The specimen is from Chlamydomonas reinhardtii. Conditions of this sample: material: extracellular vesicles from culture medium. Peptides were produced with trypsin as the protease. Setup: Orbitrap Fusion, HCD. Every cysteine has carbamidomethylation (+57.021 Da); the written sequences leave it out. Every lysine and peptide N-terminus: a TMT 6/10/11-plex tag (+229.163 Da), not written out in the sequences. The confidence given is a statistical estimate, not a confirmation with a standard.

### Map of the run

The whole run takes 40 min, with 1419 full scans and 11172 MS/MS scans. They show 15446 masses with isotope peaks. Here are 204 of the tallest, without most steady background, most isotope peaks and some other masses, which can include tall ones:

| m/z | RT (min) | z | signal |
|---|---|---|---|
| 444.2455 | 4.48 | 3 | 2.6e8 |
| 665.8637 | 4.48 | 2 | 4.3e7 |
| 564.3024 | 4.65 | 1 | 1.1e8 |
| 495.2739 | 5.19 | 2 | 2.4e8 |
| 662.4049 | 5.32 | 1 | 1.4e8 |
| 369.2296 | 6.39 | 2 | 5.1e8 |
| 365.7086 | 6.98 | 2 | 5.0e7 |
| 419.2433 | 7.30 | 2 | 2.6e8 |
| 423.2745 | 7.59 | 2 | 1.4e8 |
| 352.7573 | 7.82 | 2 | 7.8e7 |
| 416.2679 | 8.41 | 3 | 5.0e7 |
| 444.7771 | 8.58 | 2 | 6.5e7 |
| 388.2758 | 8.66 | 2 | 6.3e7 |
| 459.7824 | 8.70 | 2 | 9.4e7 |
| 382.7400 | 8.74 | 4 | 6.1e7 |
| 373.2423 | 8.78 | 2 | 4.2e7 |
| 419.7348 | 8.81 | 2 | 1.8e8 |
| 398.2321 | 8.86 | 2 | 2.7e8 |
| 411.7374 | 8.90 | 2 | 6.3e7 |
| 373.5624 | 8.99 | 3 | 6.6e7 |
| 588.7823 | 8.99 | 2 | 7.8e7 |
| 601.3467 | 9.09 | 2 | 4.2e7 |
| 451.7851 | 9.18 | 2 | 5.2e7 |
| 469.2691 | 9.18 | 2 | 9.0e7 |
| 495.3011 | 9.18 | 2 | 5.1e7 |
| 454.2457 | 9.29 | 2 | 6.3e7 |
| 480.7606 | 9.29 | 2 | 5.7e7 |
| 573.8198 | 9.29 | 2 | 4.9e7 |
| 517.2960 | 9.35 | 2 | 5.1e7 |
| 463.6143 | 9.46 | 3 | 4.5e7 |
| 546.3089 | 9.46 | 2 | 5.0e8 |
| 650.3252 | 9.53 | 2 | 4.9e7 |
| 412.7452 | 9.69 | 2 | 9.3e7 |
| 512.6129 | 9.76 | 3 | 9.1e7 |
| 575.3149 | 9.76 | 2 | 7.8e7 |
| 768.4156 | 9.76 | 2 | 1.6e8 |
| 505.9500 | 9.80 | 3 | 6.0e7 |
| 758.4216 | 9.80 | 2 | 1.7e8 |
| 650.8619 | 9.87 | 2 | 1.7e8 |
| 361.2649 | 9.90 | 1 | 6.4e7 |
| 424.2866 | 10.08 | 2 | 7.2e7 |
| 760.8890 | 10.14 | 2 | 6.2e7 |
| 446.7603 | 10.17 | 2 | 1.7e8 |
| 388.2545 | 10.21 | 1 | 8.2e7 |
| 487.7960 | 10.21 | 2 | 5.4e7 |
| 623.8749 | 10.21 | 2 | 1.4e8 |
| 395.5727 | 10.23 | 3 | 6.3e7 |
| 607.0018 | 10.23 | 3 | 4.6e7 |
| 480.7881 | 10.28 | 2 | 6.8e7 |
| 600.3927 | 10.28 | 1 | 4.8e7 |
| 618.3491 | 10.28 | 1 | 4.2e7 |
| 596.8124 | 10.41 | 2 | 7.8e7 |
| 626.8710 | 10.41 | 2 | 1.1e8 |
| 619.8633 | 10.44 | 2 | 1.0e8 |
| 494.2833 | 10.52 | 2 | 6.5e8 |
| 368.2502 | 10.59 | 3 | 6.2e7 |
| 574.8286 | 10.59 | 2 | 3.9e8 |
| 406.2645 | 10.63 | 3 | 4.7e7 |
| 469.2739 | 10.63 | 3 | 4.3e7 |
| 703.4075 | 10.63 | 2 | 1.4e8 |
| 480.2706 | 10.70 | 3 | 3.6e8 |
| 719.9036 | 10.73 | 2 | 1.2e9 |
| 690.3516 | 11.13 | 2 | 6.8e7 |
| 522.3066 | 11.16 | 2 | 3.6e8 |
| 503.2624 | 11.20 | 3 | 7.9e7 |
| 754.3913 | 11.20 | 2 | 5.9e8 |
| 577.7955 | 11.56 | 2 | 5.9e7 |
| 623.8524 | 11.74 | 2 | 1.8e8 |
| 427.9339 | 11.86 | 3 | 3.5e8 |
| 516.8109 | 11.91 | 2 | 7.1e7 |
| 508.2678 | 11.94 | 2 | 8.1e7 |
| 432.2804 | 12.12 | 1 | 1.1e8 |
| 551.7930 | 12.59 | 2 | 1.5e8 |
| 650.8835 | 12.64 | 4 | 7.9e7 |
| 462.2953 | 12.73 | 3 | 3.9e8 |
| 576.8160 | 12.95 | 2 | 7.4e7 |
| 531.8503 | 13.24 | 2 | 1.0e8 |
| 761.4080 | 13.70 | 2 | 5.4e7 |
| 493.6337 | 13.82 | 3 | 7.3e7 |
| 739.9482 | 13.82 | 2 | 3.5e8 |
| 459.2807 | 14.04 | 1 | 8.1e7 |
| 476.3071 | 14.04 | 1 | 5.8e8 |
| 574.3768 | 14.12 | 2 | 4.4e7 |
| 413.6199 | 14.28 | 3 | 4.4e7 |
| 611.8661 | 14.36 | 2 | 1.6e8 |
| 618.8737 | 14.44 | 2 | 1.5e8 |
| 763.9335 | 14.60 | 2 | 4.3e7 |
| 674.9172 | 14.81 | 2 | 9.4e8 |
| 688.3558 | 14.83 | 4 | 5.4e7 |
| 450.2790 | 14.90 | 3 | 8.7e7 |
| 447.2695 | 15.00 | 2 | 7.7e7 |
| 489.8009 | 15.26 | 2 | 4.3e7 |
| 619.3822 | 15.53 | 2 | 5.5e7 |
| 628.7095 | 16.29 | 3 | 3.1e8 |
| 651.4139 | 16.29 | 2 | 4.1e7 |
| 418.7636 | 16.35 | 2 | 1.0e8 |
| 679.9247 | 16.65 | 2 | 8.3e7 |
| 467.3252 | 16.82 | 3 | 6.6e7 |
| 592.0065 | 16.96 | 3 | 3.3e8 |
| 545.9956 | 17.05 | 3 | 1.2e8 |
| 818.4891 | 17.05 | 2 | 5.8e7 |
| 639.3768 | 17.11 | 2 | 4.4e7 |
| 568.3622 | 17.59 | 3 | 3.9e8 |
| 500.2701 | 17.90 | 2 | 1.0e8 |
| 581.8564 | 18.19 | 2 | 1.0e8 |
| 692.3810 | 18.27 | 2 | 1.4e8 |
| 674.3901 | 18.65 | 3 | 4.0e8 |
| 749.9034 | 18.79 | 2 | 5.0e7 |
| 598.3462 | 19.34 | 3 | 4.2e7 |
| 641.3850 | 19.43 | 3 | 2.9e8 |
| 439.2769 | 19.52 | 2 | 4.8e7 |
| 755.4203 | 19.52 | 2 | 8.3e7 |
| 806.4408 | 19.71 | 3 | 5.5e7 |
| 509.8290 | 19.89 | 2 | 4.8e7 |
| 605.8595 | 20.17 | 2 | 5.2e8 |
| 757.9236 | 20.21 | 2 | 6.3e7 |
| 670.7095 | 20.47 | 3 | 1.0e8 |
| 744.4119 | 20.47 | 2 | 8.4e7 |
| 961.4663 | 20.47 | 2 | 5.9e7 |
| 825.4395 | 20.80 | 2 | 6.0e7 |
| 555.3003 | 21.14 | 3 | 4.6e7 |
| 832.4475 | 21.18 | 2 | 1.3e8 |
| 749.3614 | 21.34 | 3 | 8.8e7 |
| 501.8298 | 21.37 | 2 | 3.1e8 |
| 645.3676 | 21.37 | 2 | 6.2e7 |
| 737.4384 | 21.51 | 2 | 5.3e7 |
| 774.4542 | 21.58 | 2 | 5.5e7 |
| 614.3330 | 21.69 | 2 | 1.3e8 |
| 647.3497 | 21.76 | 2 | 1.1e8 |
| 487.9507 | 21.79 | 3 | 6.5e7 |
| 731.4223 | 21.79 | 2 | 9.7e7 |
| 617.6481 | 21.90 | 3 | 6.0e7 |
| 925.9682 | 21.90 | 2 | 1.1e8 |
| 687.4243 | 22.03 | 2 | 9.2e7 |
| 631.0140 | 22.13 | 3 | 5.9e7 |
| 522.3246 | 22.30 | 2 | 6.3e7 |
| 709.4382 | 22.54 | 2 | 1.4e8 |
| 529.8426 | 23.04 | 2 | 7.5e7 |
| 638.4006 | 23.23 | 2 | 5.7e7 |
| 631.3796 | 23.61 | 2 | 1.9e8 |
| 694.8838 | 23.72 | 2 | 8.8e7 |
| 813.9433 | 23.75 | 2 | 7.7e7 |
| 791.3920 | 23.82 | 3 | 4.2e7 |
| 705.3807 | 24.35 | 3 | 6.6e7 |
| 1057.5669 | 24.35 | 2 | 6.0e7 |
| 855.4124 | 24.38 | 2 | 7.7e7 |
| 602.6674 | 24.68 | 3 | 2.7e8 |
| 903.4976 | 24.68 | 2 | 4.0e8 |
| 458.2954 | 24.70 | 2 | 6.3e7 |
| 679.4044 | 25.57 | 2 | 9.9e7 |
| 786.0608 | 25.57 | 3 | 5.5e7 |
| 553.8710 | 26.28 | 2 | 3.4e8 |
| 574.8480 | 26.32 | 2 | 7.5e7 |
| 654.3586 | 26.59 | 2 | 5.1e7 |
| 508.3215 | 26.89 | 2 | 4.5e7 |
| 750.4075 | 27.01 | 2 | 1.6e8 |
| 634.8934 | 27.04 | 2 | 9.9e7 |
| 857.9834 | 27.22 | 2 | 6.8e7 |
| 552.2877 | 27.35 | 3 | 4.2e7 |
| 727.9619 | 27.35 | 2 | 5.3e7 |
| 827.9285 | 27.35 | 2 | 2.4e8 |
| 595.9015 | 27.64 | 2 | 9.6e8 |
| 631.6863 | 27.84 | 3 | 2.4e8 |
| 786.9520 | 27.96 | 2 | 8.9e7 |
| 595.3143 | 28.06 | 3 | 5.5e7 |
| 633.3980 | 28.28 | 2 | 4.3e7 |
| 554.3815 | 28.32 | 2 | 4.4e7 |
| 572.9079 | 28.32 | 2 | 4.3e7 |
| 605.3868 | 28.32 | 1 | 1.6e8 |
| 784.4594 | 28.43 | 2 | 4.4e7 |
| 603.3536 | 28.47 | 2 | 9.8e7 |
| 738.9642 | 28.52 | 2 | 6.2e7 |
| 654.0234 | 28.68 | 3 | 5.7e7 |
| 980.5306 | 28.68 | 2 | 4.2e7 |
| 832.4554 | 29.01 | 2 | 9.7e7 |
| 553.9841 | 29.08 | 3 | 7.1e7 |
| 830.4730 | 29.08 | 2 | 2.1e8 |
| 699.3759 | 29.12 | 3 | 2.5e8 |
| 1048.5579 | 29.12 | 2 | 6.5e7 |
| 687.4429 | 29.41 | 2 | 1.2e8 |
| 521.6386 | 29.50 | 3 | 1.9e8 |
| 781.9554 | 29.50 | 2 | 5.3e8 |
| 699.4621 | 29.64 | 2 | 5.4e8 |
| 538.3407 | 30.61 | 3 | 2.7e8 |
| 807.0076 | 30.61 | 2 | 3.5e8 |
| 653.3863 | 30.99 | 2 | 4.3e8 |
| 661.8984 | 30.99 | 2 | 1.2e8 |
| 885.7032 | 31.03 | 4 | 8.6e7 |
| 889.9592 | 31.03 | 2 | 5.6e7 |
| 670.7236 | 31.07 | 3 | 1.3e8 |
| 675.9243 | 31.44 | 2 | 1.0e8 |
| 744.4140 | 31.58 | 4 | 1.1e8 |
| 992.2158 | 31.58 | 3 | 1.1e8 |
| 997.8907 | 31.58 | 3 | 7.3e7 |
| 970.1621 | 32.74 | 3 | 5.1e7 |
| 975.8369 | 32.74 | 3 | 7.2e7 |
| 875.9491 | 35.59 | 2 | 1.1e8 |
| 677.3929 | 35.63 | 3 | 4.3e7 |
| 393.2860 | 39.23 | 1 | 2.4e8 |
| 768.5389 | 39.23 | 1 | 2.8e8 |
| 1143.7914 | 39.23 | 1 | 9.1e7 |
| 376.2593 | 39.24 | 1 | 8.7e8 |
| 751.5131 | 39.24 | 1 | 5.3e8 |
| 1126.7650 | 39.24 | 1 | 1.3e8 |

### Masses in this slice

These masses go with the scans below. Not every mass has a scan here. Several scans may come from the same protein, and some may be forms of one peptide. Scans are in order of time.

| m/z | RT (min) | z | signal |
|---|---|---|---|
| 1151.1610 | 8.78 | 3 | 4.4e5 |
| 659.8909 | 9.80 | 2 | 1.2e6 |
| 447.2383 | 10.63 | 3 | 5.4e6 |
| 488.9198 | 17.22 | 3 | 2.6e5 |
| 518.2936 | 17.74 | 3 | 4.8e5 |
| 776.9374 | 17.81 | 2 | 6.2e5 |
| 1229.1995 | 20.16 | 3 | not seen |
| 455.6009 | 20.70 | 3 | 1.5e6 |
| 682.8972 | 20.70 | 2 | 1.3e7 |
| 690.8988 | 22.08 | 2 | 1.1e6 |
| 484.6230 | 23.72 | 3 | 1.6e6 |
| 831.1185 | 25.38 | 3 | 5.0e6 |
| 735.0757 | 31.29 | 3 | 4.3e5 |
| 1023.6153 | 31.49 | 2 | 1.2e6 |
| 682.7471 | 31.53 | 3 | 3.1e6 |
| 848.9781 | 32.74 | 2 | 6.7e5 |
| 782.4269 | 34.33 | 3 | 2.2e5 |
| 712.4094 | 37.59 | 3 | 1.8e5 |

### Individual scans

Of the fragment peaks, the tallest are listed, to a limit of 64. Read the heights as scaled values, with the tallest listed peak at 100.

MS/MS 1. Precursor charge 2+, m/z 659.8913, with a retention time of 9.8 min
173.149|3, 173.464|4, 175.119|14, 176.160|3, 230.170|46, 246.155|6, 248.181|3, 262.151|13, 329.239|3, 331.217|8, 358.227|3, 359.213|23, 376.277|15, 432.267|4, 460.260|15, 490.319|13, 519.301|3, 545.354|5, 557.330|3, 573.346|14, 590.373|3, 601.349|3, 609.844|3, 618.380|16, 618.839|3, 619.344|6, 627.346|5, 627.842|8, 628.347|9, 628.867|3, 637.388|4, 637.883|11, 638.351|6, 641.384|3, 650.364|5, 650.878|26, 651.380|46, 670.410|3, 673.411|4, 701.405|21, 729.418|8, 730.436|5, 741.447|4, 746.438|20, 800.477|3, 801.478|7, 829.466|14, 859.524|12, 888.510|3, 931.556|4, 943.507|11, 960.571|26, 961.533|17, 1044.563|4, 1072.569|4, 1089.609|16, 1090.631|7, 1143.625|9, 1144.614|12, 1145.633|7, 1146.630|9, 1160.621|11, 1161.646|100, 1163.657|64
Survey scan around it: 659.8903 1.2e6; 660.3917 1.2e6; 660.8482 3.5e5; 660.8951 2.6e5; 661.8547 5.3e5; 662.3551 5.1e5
Assignment: ETLQQNK (confidence 99%)
Peak labels: whole tag 230.17, a(1)+ 331.22, b(1)+ 359.21, y(1)+ 376.28, a(2)+ 432.27, b(2)+ 460.26, y(2)+ 490.32, a(3)+ 545.35, b(3)+ 573.35, y(3)-NH3+ 601.35, y(3)+ 618.38, parent-NH3++ 651.38, a(4)+ 673.41, b(4)+ 701.41, y(4)-NH3+ 729.42, y(4)+ 746.44, b(5)+ 829.47, y(5)+ 859.52, b(6)+ 943.51, y(6)+ 960.57

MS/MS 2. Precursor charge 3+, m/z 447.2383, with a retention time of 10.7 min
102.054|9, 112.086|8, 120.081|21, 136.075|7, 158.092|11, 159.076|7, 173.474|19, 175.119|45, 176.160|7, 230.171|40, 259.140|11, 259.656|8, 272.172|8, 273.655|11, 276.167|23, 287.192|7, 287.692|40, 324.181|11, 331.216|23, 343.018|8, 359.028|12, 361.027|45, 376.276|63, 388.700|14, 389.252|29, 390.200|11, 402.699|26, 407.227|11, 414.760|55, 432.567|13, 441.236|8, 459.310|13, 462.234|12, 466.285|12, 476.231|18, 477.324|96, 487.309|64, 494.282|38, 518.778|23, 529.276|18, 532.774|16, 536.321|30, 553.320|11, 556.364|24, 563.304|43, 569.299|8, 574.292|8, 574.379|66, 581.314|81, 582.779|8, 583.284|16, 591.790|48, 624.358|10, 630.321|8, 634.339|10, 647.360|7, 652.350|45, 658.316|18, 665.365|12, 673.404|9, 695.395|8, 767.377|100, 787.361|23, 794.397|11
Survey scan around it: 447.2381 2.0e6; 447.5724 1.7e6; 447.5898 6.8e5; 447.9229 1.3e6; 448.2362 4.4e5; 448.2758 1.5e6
Assignment: CREEFLTR (confidence 99%)
Peak labels: imm E 102.05, imm R-NH3 112.09, imm F 120.08, y(1)-NH3+ 158.09, y(1)+ 175.12, whole tag 230.17, y(2)-NH3+ 259.14, y(4)-H2O++ 259.66, b(2)++ 273.66, y(2)+ 276.17, y(5)-H2O++ 324.18, y(6)-H2O++ 388.70, y(3)+ 389.25, b(1)+ 390.20, b(4)++ 402.70, parent-H2O+++ 441.24, b(5)++ 476.23, b(2)-NH3+ 529.28, b(6)++ 532.77, y(4)+ 536.32, b(7)-H2O++ 574.29, b(3)-NH3+ 658.32, y(5)+ 665.37, b(4)-NH3+ 787.36, y(6)+ 794.40

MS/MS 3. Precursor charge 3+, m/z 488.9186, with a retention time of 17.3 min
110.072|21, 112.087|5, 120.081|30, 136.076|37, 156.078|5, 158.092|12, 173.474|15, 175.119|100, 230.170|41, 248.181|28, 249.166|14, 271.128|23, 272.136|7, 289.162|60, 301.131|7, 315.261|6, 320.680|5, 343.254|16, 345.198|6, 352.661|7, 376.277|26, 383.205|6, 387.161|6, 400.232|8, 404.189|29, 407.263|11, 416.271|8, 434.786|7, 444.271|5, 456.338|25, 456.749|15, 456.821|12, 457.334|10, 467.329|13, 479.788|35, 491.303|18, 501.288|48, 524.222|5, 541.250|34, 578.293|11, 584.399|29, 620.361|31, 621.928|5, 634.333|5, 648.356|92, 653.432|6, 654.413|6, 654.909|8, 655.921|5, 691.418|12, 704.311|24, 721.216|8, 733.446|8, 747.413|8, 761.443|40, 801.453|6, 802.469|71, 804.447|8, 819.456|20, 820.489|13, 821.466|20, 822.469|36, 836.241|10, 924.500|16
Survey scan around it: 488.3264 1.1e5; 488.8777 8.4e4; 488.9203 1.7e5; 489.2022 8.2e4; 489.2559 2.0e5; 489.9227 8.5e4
Assignment: DVGFIYHN[Deamidated]NR (confidence 98%)
Peak labels: imm H 110.07, imm R-NH3 112.09, imm F 120.08, imm Y 136.08, y(1)-NH3+ 158.09, y(1)+ 175.12, whole tag 230.17, y(4)++ 271.13, y(2)-NH3+ 272.14, y(2)+ 289.16, YH internal 301.13, b(1)+ 345.20, y(5)++ 352.66, y(3)-NH3+ 387.16, y(3)+ 404.19, a(2)+ 416.27, b(2)+ 444.27, b(3)+ 501.29, y(4)-NH3+ 524.22, y(4)+ 541.25, a(4)+ 620.36, b(4)+ 648.36, y(5)+ 704.31, a(5)+ 733.45, b(5)+ 761.44, b(6)+ 924.50

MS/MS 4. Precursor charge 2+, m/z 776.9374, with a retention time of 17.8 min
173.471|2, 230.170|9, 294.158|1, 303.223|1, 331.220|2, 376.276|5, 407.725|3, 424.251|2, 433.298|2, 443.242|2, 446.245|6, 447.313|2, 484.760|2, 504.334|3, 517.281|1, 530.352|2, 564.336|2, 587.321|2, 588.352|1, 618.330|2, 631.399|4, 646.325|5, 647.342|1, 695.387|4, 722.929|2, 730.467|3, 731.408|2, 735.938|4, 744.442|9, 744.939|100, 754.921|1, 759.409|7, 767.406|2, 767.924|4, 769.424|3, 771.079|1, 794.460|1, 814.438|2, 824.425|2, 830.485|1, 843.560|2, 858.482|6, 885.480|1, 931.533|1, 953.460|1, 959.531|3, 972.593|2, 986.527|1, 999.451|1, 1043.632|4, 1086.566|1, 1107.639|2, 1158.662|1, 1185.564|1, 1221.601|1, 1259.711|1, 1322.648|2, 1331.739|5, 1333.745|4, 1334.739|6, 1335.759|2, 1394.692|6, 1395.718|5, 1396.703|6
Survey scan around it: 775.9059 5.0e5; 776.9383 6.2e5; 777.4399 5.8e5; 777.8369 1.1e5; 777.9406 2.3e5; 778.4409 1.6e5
Assignment: TDAELVTM[Oxidation]AK (confidence 99%)
Peak labels: whole tag 230.17, a(1)+ 303.22, b(1)+ 331.22, y(1)+ 376.28, b(2)+ 446.25, y(2)+ 447.31, b(3)+ 517.28, y(3)-CH4SO+ 530.35, a(4)+ 618.33, y(4)-CH4SO+ 631.40, b(4)+ 646.33, y(4)+ 695.39, y(5)-CH4SO+ 730.47, parent-CH4SO++ 744.94, b(5)+ 759.41, parent-H2O++ 767.92, y(5)+ 794.46, a(6)+ 830.49, b(6)+ 858.48, a(7)+ 931.53, b(7)+ 959.53, y(7)-CH4SO+ 972.59, y(8)-CH4SO+ 1043.63, y(8)+ 1107.64, y(9)-CH4SO+ 1158.66

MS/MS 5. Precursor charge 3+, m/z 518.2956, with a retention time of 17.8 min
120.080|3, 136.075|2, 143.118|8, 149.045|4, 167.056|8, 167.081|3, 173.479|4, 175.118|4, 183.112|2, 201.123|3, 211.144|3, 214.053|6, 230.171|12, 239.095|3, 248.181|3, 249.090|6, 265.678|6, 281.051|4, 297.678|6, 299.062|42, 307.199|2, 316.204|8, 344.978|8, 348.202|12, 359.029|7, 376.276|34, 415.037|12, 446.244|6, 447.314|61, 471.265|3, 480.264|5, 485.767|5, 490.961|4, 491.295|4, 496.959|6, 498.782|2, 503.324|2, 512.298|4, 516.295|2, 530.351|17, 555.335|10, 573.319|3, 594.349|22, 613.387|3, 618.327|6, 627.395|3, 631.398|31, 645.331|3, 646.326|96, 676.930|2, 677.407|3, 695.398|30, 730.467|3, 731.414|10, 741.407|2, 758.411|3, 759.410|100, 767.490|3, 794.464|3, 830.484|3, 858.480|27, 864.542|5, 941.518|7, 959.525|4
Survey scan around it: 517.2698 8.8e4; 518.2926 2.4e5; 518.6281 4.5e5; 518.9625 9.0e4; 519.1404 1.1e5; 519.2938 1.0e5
The same neutral mass as scan 4, at another charge and at about the same time. Recurring here: scan 4's b(4)+, b(5)+, b(6)+, b(7)+, y(1)+, y(2)+, y(4)+ and y(5)+.
Assignment: TDAELVTM[Oxidation]AK (confidence 99%)
Peak labels: VT-H2O internal 183.11, VT internal 201.12, whole tag 230.17, TM[Oxidation] internal 249.09, y(3)-CH4SO++ 265.68, y(3)++ 297.68, y(4)-CH4SO++ 316.20, y(4)++ 348.20, y(1)+ 376.28, b(2)+ 446.24, y(2)+ 447.31, parent-CH4SO+++ 496.96, y(3)-CH4SO+ 530.35, y(3)+ 594.35, a(4)+ 618.33, y(4)-CH4SO+ 631.40, b(4)+ 646.33, y(4)+ 695.40, y(5)-CH4SO+ 730.47, a(5)+ 731.41, b(5)+ 759.41, y(5)+ 794.46, a(6)+ 830.48, b(6)+ 858.48, b(7)-H2O+ 941.52, b(7)+ 959.53

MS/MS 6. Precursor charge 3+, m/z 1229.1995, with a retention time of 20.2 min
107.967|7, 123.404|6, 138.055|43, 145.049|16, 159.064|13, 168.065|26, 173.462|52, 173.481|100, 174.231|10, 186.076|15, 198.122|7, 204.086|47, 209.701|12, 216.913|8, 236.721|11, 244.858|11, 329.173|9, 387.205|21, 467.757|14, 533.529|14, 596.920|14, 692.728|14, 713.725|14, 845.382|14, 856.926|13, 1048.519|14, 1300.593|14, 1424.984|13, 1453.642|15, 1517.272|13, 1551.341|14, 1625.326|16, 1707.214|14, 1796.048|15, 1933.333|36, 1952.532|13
Assignment: no peptide assigned

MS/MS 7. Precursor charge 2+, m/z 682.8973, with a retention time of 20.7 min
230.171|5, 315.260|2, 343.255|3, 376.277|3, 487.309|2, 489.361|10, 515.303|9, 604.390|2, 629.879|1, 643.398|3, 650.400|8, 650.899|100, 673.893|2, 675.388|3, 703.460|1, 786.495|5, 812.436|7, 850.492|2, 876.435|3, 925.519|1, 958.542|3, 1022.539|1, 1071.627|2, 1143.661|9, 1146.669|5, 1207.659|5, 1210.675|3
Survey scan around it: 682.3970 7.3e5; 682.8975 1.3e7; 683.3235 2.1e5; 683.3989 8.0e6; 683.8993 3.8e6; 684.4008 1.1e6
Assignment: LGDM[Oxidation]VDIK (confidence 99%)
Peak labels: whole tag 230.17, a(1)+ 315.26, b(1)+ 343.26, y(1)+ 376.28, a(3)+ 487.31, y(2)+ 489.36, b(3)+ 515.30, y(3)+ 604.39, parent-CH4SO++ 650.90, parent-H2O++ 673.89, y(4)+ 703.46, y(5)-CH4SO+ 786.50, b(6)-CH4SO+ 812.44, y(5)+ 850.49, b(6)+ 876.44, b(7)-CH4SO+ 925.52, y(7)-CH4SO+ 958.54, y(7)+ 1022.54

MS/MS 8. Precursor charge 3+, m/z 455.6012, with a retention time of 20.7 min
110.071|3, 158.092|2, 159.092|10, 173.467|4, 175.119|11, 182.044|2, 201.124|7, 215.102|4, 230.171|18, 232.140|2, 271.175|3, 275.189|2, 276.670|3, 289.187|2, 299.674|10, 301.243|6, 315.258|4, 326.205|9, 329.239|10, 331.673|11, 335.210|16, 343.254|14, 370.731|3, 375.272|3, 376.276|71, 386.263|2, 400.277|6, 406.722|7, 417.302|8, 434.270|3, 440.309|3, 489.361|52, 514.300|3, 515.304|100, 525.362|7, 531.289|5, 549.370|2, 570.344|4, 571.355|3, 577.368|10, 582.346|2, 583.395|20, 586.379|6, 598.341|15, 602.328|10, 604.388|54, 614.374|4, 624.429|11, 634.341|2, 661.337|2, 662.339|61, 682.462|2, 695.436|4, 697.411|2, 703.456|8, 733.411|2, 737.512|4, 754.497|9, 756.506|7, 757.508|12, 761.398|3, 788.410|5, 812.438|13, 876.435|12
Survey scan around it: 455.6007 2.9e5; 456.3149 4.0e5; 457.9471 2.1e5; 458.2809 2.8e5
The same neutral mass as scan 7, in a different charge state and at about the same time. The peaks in common include scan 7's b(1)+, b(3)+, b(6)+, y(1)+, y(2)+, y(3)+ and y(4)+.
Assignment: LGDM[Oxidation]VDIK (confidence 99%)
Peak labels: VD internal 215.10, whole tag 230.17, a(1)+ 315.26, b(1)+ 343.25, y(1)+ 376.28, b(2)+ 400.28, parent-CH4SO+++ 434.27, y(2)+ 489.36, b(3)+ 515.30, y(3)-H2O+ 586.38, b(4)-CH4SO+ 598.34, y(3)+ 604.39, a(4)+ 634.34, b(4)+ 662.34, b(5)-CH4SO+ 697.41, y(4)+ 703.46, b(6)-CH4SO+ 812.44, b(6)+ 876.44

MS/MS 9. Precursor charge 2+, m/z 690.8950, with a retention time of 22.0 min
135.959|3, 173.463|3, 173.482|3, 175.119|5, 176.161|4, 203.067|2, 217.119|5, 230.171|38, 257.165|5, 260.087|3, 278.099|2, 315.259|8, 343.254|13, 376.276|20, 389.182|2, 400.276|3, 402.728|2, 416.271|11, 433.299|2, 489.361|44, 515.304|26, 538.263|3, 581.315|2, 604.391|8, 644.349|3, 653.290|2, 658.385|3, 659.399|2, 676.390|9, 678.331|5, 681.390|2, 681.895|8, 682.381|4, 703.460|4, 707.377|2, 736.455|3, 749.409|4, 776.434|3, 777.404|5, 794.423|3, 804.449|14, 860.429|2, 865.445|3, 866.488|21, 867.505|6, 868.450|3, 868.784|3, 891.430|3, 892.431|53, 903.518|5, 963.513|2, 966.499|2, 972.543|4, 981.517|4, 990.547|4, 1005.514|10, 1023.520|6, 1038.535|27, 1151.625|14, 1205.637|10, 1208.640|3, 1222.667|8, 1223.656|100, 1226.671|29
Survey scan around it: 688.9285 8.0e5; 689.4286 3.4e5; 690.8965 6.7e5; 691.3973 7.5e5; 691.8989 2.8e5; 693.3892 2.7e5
Against scan 8, this peptide measures about 15.99 Da heavier. Shared peaks include that scan's b(1)+, b(2)+, b(3)+, y(1)+, y(2)+, y(3)+ and y(4)+. Moved by the same mass: scan 8's b(4)+ to 678.33, b(6)+ to 892.43.
Assignment: LGDM[Dioxidation]VDIK (confidence 90%)
Peak labels: whole tag 230.17, a(1)+ 315.26, b(1)+ 343.25, y(1)+ 376.28, b(2)+ 400.28, y(2)+ 489.36, b(3)+ 515.30, y(3)+ 604.39, b(4)+ 678.33, parent-H2O++ 681.90, parent-NH3++ 682.38, y(4)+ 703.46, a(5)+ 749.41, b(5)+ 777.40, y(5)+ 866.49, b(6)+ 892.43, y(6)-H2O+ 963.51, y(6)+ 981.52, b(7)+ 1005.51, y(7)+ 1038.54

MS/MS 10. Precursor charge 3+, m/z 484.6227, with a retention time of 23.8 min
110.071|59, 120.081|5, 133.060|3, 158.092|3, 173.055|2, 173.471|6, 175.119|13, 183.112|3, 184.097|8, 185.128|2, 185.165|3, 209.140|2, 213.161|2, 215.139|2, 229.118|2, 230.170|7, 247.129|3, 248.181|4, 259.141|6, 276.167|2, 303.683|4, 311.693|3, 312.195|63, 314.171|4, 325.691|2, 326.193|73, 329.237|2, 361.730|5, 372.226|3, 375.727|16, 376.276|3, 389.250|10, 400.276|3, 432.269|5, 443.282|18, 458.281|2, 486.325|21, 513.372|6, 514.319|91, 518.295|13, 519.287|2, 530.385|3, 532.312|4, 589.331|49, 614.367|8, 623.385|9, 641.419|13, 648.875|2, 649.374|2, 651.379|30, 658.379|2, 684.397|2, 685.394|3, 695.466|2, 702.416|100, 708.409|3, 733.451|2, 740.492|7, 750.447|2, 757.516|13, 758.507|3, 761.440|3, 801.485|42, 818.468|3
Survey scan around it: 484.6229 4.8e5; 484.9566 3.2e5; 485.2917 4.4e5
Assignment: VNAHVLAELTR (confidence 99%)
Peak labels: imm H 110.07, y(1)-NH3+ 158.09, y(1)+ 175.12, LA internal 185.13, VL-CO internal 185.17, VL internal 213.16, LT internal 215.14, whole tag 230.17, y(2)-NH3+ 259.14, y(2)+ 276.17, LAE internal 314.17, b(4)++ 326.19, b(1)+ 329.24, y(3)-NH3+ 372.23, b(5)++ 375.73, y(3)+ 389.25, b(6)++ 432.27, b(2)+ 443.28, a(3)+ 486.33, b(3)+ 514.32, y(4)+ 518.30, b(8)++ 532.31, y(5)+ 589.33, a(4)+ 623.39, b(4)+ 651.38, y(6)-NH3+ 685.39, y(6)+ 702.42, b(5)+ 750.45, y(7)+ 801.49

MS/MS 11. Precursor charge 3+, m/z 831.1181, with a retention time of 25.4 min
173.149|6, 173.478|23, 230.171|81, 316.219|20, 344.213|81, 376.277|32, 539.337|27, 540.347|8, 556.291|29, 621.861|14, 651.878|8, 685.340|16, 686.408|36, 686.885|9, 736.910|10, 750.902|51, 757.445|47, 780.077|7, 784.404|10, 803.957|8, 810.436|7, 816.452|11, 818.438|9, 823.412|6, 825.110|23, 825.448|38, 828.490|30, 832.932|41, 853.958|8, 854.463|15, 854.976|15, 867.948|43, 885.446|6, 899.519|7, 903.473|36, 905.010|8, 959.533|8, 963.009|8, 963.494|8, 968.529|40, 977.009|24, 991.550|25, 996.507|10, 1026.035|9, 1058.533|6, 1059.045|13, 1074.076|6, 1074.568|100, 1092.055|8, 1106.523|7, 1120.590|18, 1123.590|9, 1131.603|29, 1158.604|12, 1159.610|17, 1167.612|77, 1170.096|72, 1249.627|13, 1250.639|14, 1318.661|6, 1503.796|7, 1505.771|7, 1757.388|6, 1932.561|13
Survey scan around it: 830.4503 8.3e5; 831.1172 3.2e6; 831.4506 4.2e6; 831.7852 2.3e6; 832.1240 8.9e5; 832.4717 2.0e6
Assignment: NPDEVTKEEYAAFYK (confidence 99%)
Peak labels: whole tag 230.17, a(1)+ 316.22, b(1)+ 344.21, y(1)+ 376.28, y(2)+ 539.34, b(3)+ 556.29, b(7)++ 621.86, b(4)+ 685.34, y(3)+ 686.41, b(9)++ 750.90, y(4)+ 757.45, b(5)+ 784.40, y(9)++ 803.96, b(10)-H2O++ 823.41, parent-H2O+++ 825.11, parent-NH3+++ 825.45, y(5)+ 828.49, y(10)++ 854.46, b(11)++ 867.95, b(6)+ 885.45, b(12)++ 903.47, y(12)-H2O++ 959.53, y(12)++ 968.53, b(13)++ 977.01, y(6)+ 991.55, y(13)++ 1026.04, b(14)++ 1058.53, y(14)++ 1074.57, y(7)+ 1120.59, y(8)+ 1249.63, y(8)+ 13C 1250.64

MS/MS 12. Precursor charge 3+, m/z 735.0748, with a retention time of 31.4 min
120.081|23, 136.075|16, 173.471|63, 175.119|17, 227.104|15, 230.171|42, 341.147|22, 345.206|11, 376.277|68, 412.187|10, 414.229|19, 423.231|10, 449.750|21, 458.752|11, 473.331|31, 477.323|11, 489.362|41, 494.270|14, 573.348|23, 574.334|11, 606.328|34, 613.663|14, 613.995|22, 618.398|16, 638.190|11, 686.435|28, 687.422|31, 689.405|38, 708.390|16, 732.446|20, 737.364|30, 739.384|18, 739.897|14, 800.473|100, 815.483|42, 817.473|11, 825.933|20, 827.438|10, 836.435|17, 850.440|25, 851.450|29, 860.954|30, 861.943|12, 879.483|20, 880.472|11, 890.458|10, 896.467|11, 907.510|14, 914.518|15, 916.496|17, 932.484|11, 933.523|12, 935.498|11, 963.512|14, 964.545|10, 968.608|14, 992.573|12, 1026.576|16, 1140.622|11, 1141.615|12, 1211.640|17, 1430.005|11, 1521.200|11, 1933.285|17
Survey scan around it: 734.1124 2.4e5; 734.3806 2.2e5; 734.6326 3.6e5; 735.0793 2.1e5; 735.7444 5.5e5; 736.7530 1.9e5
Assignment: TLEINPENAIM[Oxidation]NELK (confidence 99%)
Peak labels: whole tag 230.17, NPE internal 341.15, y(1)+ 376.28, PENA internal 412.19, y(2)+ 489.36, b(3)+ 573.35, y(3)+ 618.40, b(4)+ 686.44, y(4)+ 732.45, b(5)+ 800.47, y(5)-CH4SO+ 815.48, y(5)+ 879.48, y(13)++ 880.47, y(6)+ 992.57, b(7)+ 1026.58, b(8)+ 1140.62, b(8)+ 13C 1141.62, b(9)+ 1211.64

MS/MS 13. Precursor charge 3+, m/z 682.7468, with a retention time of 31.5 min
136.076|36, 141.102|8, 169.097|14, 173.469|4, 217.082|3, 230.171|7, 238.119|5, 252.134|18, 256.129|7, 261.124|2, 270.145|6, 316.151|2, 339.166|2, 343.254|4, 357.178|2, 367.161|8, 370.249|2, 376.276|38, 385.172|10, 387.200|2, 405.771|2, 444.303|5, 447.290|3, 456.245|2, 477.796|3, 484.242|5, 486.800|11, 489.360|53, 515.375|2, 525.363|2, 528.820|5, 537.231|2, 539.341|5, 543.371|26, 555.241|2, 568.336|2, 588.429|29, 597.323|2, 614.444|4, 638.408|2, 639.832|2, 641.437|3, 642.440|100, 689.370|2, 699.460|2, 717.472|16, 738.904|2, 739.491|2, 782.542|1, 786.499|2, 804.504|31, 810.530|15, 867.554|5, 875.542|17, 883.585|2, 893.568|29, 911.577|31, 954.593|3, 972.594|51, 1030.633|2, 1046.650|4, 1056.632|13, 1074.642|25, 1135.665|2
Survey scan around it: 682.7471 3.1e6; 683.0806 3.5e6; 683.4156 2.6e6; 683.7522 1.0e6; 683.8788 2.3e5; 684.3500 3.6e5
Assignment: ITVVPATYPASEVLK (confidence 99%)
Peak labels: imm Y 136.08, PA-CO internal 141.10, PA internal 169.10, SE internal 217.08, whole tag 230.17, PAS-H2O internal 238.12, PAT-H2O internal 252.13, PAS internal 256.13, YP internal 261.12, PAT internal 270.15, SEV internal 316.15, b(1)+ 343.25, y(1)+ 376.28, PASE internal 385.17, b(2)+ 444.30, y(7)-H2O++ 477.80, PASEV internal 484.24, y(7)++ 486.80, y(2)+ 489.36, a(3)+ 515.38, b(3)-H2O+ 525.36, b(3)+ 543.37, y(8)++ 568.34, y(3)+ 588.43, PASEVL internal 597.32, a(4)+ 614.44, b(4)+ 642.44, y(4)-H2O+ 699.46, y(4)+ 717.47, b(5)+ 739.49, y(5)-H2O+ 786.50, y(5)+ 804.50, b(6)+ 810.53, y(6)+ 875.54, a(7)+ 883.59, b(7)-H2O+ 893.57, b(7)+ 911.58, y(7)-H2O+ 954.59, y(7)+ 972.59, a(8)+ 1046.65, b(8)-H2O+ 1056.63, b(8)+ 1074.64, y(8)+ 1135.67

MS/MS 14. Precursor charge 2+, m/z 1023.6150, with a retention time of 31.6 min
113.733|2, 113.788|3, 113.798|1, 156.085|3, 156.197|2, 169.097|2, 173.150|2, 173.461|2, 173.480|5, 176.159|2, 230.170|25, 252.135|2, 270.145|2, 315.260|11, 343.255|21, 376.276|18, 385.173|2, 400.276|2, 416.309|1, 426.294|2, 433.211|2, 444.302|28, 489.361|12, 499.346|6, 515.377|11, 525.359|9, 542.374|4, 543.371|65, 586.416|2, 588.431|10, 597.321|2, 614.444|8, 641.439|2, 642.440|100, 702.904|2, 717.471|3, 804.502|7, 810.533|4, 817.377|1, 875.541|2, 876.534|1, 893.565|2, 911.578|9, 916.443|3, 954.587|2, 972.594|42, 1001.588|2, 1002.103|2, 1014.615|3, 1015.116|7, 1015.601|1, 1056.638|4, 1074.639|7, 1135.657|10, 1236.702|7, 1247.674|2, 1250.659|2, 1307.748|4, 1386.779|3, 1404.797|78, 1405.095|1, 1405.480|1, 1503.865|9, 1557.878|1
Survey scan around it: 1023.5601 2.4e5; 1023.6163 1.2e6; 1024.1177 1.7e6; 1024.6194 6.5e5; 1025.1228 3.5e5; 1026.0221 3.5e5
The same neutral mass as scan 13, in a different charge state and at about the same time. Recurring here: scan 13's y(1)+, y(2)+, y(3)+, y(4)+, y(5)+, y(6)+, y(7)+ and y(8)+.
Assignment: ITVVPATYPASEVLK (confidence 99%)
Peak labels: PA internal 169.10, whole tag 230.17, PAT-H2O internal 252.14, PAT internal 270.15, a(1)+ 315.26, b(1)+ 343.26, y(1)+ 376.28, PASE internal 385.17, a(2)+ 416.31, b(2)-H2O+ 426.29, PATY internal 433.21, b(2)+ 444.30, y(2)+ 489.36, a(3)+ 515.38, b(3)-H2O+ 525.36, b(3)+ 543.37, y(3)+ 588.43, PASEVL internal 597.32, a(4)+ 614.44, b(4)+ 642.44, y(11)++ 702.90, y(4)+ 717.47, y(5)+ 804.50, b(6)+ 810.53, y(6)+ 875.54, b(7)-H2O+ 893.57, b(7)+ 911.58, y(7)-H2O+ 954.59, y(7)+ 972.59, parent-H2O++ 1014.62, parent-H2O++ 13C 1015.12, b(8)-H2O+ 1056.64, b(8)+ 1074.64, y(8)+ 1135.66, y(9)+ 1236.70, y(10)+ 1307.75, y(11)-H2O+ 1386.78, y(11)+ 1404.80, y(12)+ 1503.87, b(13)+ 1557.88

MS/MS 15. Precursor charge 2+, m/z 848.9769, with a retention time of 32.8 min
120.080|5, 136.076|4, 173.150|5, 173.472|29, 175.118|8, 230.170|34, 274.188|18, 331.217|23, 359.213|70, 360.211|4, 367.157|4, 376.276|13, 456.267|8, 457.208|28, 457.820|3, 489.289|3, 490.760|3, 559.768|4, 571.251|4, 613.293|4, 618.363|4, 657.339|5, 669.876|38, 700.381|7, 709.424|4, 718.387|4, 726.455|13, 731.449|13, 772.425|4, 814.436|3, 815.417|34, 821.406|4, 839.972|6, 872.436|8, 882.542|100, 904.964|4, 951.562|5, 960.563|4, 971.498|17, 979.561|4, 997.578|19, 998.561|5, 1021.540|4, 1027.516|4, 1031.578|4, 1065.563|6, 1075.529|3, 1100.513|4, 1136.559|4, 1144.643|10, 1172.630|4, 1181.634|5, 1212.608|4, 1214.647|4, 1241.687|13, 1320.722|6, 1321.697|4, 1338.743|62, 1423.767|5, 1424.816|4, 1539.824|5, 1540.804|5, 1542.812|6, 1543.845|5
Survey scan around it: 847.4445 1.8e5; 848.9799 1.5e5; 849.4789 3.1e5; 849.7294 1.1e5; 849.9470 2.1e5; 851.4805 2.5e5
Assignment: EPPFN[Deamidated]GVPLLEVR (confidence 99%)
Peak labels: imm F 120.08, y(1)+ 175.12, whole tag 230.17, y(2)+ 274.19, a(1)+ 331.22, b(1)+ 359.21, b(2)+ 456.27, PPFN[Deamidated] internal 457.21, y(12)++ 669.88, b(4)+ 700.38, y(6)-NH3+ 709.42, y(6)+ 726.46, b(5)+ 815.42, parent-H2O++ 839.97, b(6)+ 872.44, y(8)+ 882.54, b(7)+ 971.50, y(9)-H2O+ 979.56, y(9)+ 997.58, y(10)+ 1144.64, b(9)+ 1181.63, y(11)+ 1241.69, y(12)-H2O+ 1320.72, y(12)-NH3+ 1321.70, y(12)+ 1338.74, b(11)+ 1423.77

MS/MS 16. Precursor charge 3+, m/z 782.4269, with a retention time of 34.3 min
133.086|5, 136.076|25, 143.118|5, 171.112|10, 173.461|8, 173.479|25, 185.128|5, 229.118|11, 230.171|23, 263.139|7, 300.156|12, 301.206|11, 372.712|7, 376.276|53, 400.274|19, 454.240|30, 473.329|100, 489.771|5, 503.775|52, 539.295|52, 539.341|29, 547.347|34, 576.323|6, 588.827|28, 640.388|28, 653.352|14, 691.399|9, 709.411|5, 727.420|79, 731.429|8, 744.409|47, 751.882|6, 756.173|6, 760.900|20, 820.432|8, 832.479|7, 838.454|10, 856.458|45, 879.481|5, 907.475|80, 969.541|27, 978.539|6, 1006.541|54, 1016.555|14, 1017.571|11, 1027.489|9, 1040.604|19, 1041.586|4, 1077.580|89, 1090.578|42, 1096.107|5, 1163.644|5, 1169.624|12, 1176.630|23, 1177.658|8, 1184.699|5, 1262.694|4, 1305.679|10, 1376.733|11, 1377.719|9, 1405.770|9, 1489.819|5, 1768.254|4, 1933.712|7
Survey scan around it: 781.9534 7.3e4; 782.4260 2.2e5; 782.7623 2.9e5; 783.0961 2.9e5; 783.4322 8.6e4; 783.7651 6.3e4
Assignment: LSQGEYVAVEALESTYK (confidence 99%)
Peak labels: imm Y 136.08, VA-CO internal 143.12, VA internal 171.11, AL internal 185.13, VE internal 229.12, whole tag 230.17, YV internal 263.14, AVE internal 300.16, y(1)+ 376.28, y(2)+ 539.34, y(3)+ 640.39, y(4)-H2O+ 709.41, y(4)+ 727.42, b(5)+ 744.41, y(5)-H2O+ 838.45, y(5)+ 856.46, a(6)+ 879.48, b(6)+ 907.48, y(6)+ 969.54, b(7)+ 1006.54, b(8)+ 1077.58, y(8)+ 1169.62, b(9)+ 1176.63, b(10)+ 1305.68, b(11)+ 1376.73, b(12)+ 1489.82
Another precursor seems to contribute: AVFPSPFDPK, 2+, precursor 781.95. Ions: b(2)+ 400.27, y(2)+ 473.33, b(3)+ 547.35, b(5)+ 731.43, y(5)+ 832.48, b(8)+ 1090.58, y(9)+ 1262.69

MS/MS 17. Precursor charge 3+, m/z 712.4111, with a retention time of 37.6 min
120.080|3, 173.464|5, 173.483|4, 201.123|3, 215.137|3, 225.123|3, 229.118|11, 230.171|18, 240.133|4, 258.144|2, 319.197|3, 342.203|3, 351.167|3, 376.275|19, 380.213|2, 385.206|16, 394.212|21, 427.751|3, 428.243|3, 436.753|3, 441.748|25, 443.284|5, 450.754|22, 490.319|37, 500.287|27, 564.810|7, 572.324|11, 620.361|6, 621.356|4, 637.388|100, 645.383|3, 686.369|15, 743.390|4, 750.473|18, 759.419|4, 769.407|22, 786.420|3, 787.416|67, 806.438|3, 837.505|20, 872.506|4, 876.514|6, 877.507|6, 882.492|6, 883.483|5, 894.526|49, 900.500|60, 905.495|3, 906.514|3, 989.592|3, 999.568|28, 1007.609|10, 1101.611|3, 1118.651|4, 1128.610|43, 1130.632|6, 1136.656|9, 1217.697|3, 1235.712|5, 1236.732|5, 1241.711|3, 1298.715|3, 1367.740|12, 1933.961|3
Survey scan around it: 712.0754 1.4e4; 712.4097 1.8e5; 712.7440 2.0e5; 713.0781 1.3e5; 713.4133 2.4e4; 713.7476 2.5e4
Assignment: NVENTIVELGSIFNK (confidence 99%)
Peak labels: imm F 120.08, SI internal 201.12, VE internal 229.12, whole tag 230.17, LGS-H2O internal 240.13, LGS internal 258.14, y(3)++ 319.20, IVE internal 342.20, y(1)+ 376.28, b(2)+ 443.28, y(2)+ 490.32, b(3)+ 572.32, y(3)-NH3+ 620.36, y(3)+ 637.39, b(4)+ 686.37, y(4)+ 750.47, a(5)+ 759.42, b(5)-H2O+ 769.41, b(5)+ 787.42, y(5)+ 837.51, a(6)+ 872.51, y(6)-H2O+ 876.51, y(6)-NH3+ 877.51, b(6)-H2O+ 882.49, y(6)+ 894.53, b(6)+ 900.50, y(7)-H2O+ 989.59, b(7)+ 999.57, y(7)+ 1007.61, y(8)-H2O+ 1118.65, b(8)+ 1128.61, y(8)+ 1136.66, y(9)+ 1235.71, b(10)+ 1298.72, b(11)-H2O+ 1367.74

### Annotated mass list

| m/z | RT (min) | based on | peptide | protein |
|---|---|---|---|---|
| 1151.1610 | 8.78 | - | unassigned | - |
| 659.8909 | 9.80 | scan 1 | ETLQQNK | Histidine kinase/HSP90-like ATPase domain-containing protein (A8J1U1) |
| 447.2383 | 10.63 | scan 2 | CREEFLTR | Ribosomal protein L21 (A0A2K3DNY1) |
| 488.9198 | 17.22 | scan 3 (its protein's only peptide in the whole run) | DVGFIYHN[Deamidated]NR | Putative NADH:ubiquinone oxidoreductase 17.8 kDa subunit (Q6V505) (rests on one peptide) |
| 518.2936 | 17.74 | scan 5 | TDAELVTM[Oxidation]AK | Carbamoyl phosphate synthase arginine-specific small chain (A8IMN5) |
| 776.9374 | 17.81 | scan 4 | TDAELVTM[Oxidation]AK | Carbamoyl phosphate synthase arginine-specific small chain (A8IMN5) |
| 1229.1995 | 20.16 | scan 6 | unassigned | - |
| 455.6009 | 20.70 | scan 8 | LGDM[Oxidation]VDIK | Ribosomal protein L21 (A0A2K3DNY1) |
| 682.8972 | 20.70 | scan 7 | LGDM[Oxidation]VDIK | Ribosomal protein L21 (A0A2K3DNY1) |
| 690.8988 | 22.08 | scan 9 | LGDM[Dioxidation]VDIK | Ribosomal protein L21 (A0A2K3DNY1) |
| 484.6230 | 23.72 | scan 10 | VNAHVLAELTR | Long-chain-fatty-acid--CoA ligase (A0A2K3CZB8) |
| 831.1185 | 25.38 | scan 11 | NPDEVTKEEYAAFYK | Histidine kinase/HSP90-like ATPase domain-containing protein (A8J1U1) |
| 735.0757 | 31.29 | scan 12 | TLEINPENAIM[Oxidation]NELK | Histidine kinase/HSP90-like ATPase domain-containing protein (A8J1U1) |
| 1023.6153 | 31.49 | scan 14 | ITVVPATYPASEVLK | Carbamoyl phosphate synthase arginine-specific small chain (A8IMN5) |
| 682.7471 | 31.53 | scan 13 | ITVVPATYPASEVLK | Carbamoyl phosphate synthase arginine-specific small chain (A8IMN5) |
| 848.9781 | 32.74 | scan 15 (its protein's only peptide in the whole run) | EPPFN[Deamidated]GVPLLEVR | Protein kinase domain-containing protein (A0A2K3DIA9) (rests on one peptide) |
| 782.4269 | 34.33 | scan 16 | LSQGEYVAVEALESTYK | Long-chain-fatty-acid--CoA ligase (A0A2K3CZB8) |
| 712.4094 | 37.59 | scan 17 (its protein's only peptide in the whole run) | NVENTIVELGSIFNK | Uncharacterized protein (A8JBG7) (rests on one peptide) |

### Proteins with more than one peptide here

- Scans 1, 11 and 12: 3 peptides of Histidine kinase/HSP90-like ATPase domain-containing protein (CHLRE_09g386750v5, A8J1U1). These scans cover residues 273-287, 374-380 and 606-620 of its 705 residues.
- Scans 2, 7, 8 and 9: 2 peptides of Ribosomal protein L21 (CHLRE_06g278135v5, A0A2K3DNY1). These scans cover residues 36-43 and 101-108 of its 229 residues.
- Scans 4, 5, 13 and 14: 2 peptides of Carbamoyl phosphate synthase arginine-specific small chain (CHLRE_06g308500v5, A8IMN5). These scans cover residues 217-226 and 294-308 of its 461 residues.
- Scans 10 and 16: 2 peptides of Long-chain-fatty-acid--CoA ligase (CHLRE_13g566650v5, A0A2K3CZB8). These scans cover residues 527-543 and 596-606 of its 672 residues.